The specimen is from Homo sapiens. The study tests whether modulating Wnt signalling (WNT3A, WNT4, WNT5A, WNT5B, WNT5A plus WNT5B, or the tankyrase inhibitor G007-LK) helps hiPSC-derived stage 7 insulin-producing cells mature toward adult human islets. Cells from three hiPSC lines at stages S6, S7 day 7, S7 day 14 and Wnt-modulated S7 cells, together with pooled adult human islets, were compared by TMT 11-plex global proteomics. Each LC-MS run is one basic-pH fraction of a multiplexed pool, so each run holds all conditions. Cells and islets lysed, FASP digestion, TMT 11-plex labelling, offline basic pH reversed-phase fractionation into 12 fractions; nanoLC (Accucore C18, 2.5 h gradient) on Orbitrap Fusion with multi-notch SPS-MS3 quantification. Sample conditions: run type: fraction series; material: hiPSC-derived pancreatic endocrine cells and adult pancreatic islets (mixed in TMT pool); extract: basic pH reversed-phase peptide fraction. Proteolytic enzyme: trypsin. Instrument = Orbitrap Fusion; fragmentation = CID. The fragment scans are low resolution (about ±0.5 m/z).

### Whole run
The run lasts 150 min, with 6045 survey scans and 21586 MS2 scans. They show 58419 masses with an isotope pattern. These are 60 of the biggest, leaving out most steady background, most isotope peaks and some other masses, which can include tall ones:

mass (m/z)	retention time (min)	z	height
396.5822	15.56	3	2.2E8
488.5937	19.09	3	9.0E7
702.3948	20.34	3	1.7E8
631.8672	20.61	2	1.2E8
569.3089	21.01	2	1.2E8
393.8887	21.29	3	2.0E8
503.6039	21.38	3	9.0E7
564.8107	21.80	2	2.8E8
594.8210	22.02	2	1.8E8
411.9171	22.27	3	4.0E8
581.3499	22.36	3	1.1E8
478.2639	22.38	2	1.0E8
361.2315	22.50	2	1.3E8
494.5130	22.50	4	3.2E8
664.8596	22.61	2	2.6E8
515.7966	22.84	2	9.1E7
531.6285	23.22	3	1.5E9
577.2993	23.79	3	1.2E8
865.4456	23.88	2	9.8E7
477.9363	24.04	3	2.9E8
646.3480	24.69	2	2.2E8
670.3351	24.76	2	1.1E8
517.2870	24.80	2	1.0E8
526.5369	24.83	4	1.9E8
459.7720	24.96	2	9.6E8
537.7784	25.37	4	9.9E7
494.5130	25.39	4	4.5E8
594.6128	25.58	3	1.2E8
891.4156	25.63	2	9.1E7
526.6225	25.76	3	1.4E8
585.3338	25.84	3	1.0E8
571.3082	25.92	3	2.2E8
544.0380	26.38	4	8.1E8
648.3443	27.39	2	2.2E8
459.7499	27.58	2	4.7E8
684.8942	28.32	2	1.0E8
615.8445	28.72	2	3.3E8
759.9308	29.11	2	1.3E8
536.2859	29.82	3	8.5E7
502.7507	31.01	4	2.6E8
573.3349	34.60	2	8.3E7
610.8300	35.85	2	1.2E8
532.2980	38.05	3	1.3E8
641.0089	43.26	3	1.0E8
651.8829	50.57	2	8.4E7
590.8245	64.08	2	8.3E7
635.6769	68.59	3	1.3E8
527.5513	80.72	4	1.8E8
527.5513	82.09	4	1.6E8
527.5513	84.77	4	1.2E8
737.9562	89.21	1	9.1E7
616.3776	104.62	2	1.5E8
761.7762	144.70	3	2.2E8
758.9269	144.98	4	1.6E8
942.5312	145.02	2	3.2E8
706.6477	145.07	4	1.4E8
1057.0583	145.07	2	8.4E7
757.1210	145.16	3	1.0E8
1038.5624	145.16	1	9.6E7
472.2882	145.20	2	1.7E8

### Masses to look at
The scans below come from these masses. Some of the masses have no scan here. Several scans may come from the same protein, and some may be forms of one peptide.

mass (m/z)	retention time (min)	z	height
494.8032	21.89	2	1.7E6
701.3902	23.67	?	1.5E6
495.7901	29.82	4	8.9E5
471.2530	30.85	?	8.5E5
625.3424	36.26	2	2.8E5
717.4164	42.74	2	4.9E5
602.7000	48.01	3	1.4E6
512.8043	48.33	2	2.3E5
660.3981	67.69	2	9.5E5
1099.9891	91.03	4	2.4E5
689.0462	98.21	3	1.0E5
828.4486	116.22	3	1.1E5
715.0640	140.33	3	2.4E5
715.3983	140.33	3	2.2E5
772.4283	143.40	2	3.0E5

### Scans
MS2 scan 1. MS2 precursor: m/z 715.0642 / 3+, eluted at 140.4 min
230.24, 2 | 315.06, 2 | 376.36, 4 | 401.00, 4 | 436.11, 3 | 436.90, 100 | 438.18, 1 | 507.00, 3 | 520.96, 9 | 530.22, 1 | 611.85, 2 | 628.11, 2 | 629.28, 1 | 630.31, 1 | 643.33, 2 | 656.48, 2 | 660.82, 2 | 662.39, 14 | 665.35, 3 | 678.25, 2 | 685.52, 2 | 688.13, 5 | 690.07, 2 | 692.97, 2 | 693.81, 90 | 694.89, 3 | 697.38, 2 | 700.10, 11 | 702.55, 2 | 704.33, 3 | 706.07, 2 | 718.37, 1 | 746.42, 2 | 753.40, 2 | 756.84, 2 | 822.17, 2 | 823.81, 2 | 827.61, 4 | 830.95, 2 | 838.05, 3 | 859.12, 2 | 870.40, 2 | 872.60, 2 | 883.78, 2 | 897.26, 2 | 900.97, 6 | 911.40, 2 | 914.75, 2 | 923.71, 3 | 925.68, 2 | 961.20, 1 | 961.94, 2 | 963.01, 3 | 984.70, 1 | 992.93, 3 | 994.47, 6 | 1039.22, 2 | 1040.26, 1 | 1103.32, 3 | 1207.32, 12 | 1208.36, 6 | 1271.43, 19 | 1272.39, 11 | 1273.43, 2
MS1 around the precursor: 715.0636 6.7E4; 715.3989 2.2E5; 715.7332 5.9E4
Interpreted peaks: b4²⁺ at 436.90, b6²⁺ at 520.96, y11²⁺ at 693.81, b9²⁺ at 700.10, b11²⁺ at 838.05, y13²⁺ at 900.97, y10 at 1271.43, y10 isotope at 1272.39
Interpretation: (+229.16)-IGK(+229.16)DPAPFNLYM(+15.99)FR (prob. 0.99)

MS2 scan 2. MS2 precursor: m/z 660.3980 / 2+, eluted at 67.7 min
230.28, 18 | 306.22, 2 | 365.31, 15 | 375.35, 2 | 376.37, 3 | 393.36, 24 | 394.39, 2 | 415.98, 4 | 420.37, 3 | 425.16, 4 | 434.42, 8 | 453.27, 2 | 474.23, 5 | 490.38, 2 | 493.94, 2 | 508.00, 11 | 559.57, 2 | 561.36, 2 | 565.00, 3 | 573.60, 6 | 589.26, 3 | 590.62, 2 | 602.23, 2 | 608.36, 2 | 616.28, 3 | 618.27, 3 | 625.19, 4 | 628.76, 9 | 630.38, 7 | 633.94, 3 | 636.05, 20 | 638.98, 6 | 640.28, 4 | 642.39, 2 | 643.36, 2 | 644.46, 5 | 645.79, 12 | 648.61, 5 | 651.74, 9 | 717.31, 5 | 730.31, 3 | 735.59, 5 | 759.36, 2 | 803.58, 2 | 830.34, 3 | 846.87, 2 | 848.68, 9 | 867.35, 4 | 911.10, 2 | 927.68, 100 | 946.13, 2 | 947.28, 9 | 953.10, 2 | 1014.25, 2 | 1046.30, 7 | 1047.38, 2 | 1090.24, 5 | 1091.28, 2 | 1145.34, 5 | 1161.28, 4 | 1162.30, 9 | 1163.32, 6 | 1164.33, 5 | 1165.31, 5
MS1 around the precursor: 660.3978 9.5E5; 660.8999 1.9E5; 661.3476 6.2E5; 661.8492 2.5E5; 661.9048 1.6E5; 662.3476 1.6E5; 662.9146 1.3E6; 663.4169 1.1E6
Interpreted peaks: a1 at 365.31, b1 at 393.36, b1 isotope at 394.39, b2 at 490.38, b3 at 561.36, b4-H2O at 630.38, b4 at 648.61, p-H2O²⁺ at 651.74, b5 at 735.59, b6 at 848.68, y9 at 927.68
Interpretation: (+229.16)-YPASSLVVVR (prob. 0.99)

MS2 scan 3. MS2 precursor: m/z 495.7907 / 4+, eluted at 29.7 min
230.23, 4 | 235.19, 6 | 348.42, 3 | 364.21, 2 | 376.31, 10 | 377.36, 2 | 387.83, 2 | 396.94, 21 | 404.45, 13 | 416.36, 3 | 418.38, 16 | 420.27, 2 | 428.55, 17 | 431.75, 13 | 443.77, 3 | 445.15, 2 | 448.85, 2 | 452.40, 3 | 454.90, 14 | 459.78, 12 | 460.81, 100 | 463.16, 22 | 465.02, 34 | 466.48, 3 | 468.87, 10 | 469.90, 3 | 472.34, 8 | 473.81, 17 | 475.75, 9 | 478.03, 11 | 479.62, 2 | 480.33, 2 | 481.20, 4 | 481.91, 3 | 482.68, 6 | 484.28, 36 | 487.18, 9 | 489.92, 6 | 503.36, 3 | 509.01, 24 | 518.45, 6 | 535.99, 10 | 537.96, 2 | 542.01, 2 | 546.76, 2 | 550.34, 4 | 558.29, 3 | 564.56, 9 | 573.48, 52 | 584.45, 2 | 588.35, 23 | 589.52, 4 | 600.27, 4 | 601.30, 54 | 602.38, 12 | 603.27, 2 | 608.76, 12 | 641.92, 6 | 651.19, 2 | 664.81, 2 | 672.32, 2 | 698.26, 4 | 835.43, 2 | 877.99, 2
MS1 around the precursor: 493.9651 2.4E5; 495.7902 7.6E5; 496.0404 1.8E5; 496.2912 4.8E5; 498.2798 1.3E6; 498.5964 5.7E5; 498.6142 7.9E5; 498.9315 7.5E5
Interpreted peaks: y1 at 376.31, y1 isotope at 377.36, b5²⁺ at 418.38, y7³⁺ at 428.55, y8³⁺ at 460.81, b8³⁺ at 465.02, b2 at 472.34, b6-H2O²⁺ or y4²⁺ at 473.81, b6²⁺ at 482.68, y5²⁺ at 509.01, b7²⁺ at 518.45, b10³⁺ at 535.99, y6-H2O²⁺ at 564.56, y6²⁺ or a3 at 573.48, y3 at 588.35, y3 isotope at 589.52, b3 at 601.30, b3 isotope at 602.38, y7²⁺ at 641.92, b4 at 698.26, b5 at 835.43
Interpretation: (+229.16)-IEEPHEAK(+229.16)PDK(+229.16) (prob. 0.99)

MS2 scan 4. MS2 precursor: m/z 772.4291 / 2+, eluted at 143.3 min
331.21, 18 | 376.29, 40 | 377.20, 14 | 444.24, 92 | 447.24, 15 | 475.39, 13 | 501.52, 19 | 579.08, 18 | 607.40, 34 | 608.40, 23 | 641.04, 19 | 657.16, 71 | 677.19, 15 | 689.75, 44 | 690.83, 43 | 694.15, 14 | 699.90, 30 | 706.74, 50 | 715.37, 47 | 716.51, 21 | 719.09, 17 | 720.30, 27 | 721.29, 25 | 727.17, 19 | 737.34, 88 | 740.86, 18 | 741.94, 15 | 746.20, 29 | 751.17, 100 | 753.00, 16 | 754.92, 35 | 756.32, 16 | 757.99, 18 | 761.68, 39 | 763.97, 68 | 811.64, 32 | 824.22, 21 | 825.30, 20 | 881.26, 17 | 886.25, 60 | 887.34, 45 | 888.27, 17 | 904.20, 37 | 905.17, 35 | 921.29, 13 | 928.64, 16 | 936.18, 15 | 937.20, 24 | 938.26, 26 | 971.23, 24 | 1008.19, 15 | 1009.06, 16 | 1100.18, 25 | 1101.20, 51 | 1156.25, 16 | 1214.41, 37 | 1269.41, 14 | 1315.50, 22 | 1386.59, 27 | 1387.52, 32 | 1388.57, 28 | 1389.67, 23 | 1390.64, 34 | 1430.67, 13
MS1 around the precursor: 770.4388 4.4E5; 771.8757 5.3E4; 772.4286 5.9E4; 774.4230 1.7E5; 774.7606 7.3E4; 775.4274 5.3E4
Interpreted peaks: b1 at 331.21, b2 at 444.24, b3 at 607.40, b4 at 720.30, y6 at 824.22
Interpretation: (+229.16)-TIYIC(+57.02)QFLTR (prob. 0.90)

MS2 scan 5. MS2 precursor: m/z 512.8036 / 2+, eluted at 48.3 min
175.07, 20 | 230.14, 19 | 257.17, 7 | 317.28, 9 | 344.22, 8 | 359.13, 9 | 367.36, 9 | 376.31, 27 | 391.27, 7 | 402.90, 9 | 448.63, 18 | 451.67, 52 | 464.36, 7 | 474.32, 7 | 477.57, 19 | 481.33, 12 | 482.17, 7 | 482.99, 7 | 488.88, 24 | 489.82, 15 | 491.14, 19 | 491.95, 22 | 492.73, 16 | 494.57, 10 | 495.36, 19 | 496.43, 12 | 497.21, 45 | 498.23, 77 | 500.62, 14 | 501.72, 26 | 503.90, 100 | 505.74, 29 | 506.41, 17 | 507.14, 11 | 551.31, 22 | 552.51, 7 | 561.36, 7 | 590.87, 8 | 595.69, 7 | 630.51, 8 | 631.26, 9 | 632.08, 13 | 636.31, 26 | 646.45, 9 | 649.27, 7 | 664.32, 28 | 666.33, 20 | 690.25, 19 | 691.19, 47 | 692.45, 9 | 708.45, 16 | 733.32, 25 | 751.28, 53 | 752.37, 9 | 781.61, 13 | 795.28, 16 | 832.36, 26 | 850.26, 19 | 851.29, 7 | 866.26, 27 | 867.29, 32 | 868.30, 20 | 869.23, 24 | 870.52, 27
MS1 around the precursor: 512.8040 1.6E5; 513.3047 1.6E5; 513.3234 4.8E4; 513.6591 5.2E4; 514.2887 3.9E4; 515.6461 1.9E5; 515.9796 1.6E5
Interpreted peaks: y1 at 175.07, y2-NH3 at 257.17, b1 at 317.28, y3-NH3 at 344.22, b2 at 464.36, y4 at 474.32, p-H2O²⁺ at 503.90, b3 at 551.31, y5 at 561.36, b4 at 664.32, y6 at 708.45, b5-H2O at 733.32, b5 at 751.28, b5 isotope at 752.37, b6-H2O at 832.36, b6 at 850.26, b6 isotope at 851.29
Interpretation: (+229.16)-SFSLSVR (prob. 0.85) or (+229.16)-SFSISVR (prob. 0.10)
Mass alone cannot separate the I and L versions.

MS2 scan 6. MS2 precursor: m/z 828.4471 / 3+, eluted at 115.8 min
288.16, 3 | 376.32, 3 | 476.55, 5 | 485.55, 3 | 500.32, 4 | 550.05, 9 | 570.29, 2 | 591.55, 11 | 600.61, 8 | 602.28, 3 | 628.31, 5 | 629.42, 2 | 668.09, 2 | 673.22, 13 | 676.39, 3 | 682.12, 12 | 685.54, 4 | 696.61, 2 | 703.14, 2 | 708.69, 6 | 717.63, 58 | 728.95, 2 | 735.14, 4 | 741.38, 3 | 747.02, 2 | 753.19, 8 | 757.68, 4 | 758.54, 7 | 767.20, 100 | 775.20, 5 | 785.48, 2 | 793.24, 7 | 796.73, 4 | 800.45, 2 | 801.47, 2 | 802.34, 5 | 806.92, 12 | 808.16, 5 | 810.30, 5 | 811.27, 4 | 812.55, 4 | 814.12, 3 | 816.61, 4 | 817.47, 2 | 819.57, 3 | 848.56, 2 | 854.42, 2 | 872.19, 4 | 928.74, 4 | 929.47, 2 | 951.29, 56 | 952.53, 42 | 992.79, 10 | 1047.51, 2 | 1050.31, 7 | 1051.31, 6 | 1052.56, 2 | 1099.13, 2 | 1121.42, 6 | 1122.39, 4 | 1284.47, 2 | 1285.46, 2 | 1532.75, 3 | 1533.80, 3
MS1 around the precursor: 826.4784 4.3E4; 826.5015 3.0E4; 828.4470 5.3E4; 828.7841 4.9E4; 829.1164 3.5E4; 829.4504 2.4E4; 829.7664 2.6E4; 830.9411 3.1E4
Interpreted peaks: y2 at 288.16, b7²⁺ at 485.55, b8²⁺ at 550.05, b9-H2O²⁺ or b9-NH3²⁺ at 591.55, y5 at 628.31, y5 isotope at 629.42, b10-NH3²⁺ or b10-H2O²⁺ at 673.22, b10²⁺ at 682.12, b11²⁺ at 717.63, y6 at 741.38, b12²⁺ at 767.20, y7 at 854.42, y8 at 951.29, b16²⁺ at 992.79, y9 at 1050.31, y10 at 1121.42, y10 isotope at 1122.39, y11 at 1284.47, y11 isotope at 1285.46, b12 at 1532.75, b12 isotope at 1533.80
Interpretation: (+229.16)-M(+15.99)QHSLAGQTYAVPLIQPDLR (prob. 0.99)

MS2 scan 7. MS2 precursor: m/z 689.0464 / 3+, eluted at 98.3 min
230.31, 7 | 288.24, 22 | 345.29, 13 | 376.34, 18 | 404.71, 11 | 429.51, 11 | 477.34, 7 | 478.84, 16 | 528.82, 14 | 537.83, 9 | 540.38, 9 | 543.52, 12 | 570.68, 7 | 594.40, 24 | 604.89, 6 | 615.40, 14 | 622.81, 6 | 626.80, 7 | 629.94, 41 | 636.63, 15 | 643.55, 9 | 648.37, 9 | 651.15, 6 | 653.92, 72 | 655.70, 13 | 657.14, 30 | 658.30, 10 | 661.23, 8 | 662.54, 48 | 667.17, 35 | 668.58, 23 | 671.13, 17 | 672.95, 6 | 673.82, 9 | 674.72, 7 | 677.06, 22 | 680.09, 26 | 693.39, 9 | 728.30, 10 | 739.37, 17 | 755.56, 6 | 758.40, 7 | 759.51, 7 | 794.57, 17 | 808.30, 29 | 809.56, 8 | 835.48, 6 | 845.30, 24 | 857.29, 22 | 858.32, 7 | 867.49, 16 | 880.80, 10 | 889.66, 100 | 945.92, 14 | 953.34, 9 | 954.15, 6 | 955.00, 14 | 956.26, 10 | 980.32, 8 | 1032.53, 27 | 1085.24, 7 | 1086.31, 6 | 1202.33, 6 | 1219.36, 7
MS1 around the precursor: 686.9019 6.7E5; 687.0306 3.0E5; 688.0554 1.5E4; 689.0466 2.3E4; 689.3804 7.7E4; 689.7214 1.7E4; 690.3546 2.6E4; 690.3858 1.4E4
Interpreted peaks: y2 at 288.24, y4 at 540.38, b8²⁺ at 543.52, y10²⁺ at 604.89, b4 at 615.40, y6 at 739.37, y14-H2O²⁺ at 809.56, y7 at 867.49, b14²⁺ at 889.66, b15²⁺ at 945.92
Interpretation: (+229.16)-TVNALEVELQAQHN(+0.98)LR (prob. 0.98)

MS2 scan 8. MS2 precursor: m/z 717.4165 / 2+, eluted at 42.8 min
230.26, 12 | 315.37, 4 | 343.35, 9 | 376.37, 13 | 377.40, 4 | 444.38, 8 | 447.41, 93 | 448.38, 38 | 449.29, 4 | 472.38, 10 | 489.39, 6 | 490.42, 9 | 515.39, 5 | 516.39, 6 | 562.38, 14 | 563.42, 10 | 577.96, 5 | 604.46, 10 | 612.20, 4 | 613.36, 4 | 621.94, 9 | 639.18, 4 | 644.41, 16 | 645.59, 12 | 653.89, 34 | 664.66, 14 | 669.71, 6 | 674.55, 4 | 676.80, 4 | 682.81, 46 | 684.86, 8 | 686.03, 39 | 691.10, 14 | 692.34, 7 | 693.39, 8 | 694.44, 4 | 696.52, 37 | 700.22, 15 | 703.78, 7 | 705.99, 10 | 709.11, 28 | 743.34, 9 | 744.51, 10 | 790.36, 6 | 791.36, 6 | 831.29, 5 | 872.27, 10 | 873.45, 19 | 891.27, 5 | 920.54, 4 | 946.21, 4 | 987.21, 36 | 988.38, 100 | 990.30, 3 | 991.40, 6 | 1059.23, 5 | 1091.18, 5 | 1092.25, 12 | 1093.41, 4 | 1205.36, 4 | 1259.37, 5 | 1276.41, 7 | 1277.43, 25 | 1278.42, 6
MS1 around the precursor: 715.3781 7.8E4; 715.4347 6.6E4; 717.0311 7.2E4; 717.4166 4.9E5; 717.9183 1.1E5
Interpreted peaks: a1 at 315.37, b1 at 343.35, y1 at 376.37, y1 isotope at 377.40, b2 at 444.38, y2 at 447.41, y2 isotope at 448.38, b3 at 515.39, y3 at 562.38, b4 at 644.41, b5 at 743.34, y5 at 790.36, b6 at 872.27
Interpretation: (+229.16)-LTAEVEN(+0.98)AK(+229.16) (prob. 0.99)

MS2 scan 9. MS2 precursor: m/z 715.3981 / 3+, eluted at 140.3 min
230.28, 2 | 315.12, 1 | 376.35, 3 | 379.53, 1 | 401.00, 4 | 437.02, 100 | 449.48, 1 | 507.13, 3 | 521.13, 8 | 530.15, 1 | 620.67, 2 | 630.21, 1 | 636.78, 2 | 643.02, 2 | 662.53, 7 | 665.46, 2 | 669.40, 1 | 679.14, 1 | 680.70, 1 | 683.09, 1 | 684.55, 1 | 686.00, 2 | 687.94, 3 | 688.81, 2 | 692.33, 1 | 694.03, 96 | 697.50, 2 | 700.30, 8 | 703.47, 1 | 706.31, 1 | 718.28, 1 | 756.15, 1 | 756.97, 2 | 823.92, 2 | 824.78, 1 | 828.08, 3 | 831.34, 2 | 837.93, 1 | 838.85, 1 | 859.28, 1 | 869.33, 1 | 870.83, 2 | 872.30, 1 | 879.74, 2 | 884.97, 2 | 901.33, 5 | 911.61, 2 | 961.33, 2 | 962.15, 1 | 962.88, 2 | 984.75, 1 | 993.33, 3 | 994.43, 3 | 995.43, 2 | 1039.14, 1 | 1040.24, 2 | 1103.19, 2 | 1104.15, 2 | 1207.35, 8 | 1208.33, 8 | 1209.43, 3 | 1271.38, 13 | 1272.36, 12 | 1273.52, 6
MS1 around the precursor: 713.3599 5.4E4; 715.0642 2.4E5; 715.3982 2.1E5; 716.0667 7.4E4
Interpreted peaks: b4²⁺ at 437.02, b6²⁺ at 521.13, y10²⁺ at 636.78, y11²⁺ at 694.03, b9²⁺ at 700.30, y13²⁺ at 901.33, y10 at 1271.38, y10 isotope at 1272.36
Interpretation: (+229.16)-IGK(+229.16)DPAPFNLYM(+15.99)FR selected as M+1 (prob. 0.99)

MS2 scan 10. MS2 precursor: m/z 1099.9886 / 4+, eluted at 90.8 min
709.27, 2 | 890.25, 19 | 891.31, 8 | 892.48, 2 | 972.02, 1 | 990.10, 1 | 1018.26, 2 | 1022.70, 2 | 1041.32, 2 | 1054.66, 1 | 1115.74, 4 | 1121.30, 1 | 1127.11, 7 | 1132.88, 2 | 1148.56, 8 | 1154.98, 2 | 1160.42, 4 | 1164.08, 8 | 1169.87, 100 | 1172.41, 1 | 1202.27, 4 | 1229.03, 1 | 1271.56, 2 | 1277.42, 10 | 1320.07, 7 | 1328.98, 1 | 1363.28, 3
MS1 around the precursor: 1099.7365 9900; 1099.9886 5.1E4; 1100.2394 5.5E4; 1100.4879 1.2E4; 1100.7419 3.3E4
Interpreted peaks: y7 at 890.25, y7 isotope at 891.31, b17²⁺ at 1115.74, b27³⁺ at 1127.11, y19²⁺ at 1148.56, b18²⁺ at 1164.08, b28³⁺ at 1169.87
Interpretation: (+229.16)-LM(+15.99)DILYASEEHEGHTEEPEAEEQAHEQQPPQQEEY selected as M+1 (prob. 0.85)

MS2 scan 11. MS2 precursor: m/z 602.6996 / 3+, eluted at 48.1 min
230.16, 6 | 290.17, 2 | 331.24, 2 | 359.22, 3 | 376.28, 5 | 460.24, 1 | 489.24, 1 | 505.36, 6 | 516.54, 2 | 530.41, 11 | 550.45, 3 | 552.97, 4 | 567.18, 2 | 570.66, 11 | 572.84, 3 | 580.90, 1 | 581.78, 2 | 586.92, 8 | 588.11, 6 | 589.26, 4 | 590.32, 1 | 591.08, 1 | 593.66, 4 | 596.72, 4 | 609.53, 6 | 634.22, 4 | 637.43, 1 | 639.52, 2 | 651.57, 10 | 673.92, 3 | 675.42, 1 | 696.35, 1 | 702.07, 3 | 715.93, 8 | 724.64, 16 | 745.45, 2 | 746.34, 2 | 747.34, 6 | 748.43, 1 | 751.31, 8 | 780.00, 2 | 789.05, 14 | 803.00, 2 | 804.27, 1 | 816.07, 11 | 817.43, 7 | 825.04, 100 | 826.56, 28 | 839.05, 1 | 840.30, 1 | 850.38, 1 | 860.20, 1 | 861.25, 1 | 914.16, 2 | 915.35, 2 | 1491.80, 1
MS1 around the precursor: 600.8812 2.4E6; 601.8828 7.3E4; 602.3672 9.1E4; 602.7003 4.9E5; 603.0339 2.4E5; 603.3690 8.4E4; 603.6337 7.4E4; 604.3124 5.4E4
Interpreted peaks: y1 at 376.28, y2 at 505.36, b5²⁺ at 530.41, y5²⁺ at 552.97, b6²⁺ at 586.92, p-H2O³⁺ at 596.72, y6²⁺ at 609.53, y3 at 634.22, b7²⁺ at 651.57, y7²⁺ at 673.92, y8²⁺ at 724.64, y4 at 747.34, y4 isotope at 748.43
Interpretation: (+229.16)-ETELK(+229.16)LEEK(+229.16) (prob. 0.99)

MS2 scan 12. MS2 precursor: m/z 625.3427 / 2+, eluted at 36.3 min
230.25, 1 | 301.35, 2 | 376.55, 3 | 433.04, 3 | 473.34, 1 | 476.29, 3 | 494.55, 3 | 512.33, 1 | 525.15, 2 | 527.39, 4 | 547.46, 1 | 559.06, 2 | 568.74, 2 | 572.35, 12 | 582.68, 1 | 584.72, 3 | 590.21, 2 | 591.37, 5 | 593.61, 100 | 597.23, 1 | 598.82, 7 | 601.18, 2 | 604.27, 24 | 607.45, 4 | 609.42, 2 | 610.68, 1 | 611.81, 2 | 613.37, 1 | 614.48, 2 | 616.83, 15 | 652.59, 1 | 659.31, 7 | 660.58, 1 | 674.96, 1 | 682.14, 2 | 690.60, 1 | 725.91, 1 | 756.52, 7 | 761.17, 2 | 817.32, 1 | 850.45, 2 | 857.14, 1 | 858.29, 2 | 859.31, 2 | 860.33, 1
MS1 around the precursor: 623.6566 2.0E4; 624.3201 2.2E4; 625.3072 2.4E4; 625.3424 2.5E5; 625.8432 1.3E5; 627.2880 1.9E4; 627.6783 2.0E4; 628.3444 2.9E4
Interpreted peaks: b2 at 476.29, b3 at 591.37, y6 at 659.31, y7-H2O at 756.52
Interpretation: (+229.16)-VM(+15.99)DVINSAR (prob. 0.60)

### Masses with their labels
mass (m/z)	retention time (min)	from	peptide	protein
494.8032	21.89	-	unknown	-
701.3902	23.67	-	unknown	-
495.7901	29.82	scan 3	(+229.16)-IEEPHEAK(+229.16)PDK(+229.16)	MAP2
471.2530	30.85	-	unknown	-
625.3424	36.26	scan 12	(+229.16)-VM(+15.99)DVINSAR (uncertain)	PGS1, if the peptide is right
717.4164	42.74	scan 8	(+229.16)-LTAEVEN(+0.98)AK(+229.16)	-
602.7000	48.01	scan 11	(+229.16)-ETELK(+229.16)LEEK(+229.16)	MAP2
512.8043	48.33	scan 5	(+229.16)-SFSLSVR	LYN (or a close relative)
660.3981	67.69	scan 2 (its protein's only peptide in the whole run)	(+229.16)-YPASSLVVVR	TMEM59 (rests on one peptide)
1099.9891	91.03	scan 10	(+229.16)-LM(+15.99)DILYASEEHEGHTEEPEAEEQAHEQQPPQQEEY selected as M+1	MAPRE2
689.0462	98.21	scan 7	(+229.16)-TVNALEVELQAQHN(+0.98)LR	-
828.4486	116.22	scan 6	(+229.16)-M(+15.99)QHSLAGQTYAVPLIQPDLR	WASH2P (or a close relative)
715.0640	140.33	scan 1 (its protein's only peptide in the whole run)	(+229.16)-IGK(+229.16)DPAPFNLYM(+15.99)FR	TENM3 (rests on one peptide)
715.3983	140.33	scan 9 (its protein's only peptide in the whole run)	(+229.16)-IGK(+229.16)DPAPFNLYM(+15.99)FR selected as M+1	TENM3 (rests on one peptide)
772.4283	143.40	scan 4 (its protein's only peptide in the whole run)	(+229.16)-TIYIC(+57.02)QFLTR	TERF1 (rests on one peptide)

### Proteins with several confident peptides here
- Scans 3 and 11: 2 peptides of Microtubule-associated protein 2 (MAP2, P11137). These scans cover residues 368-378 and 439-447 of its 1827 residues.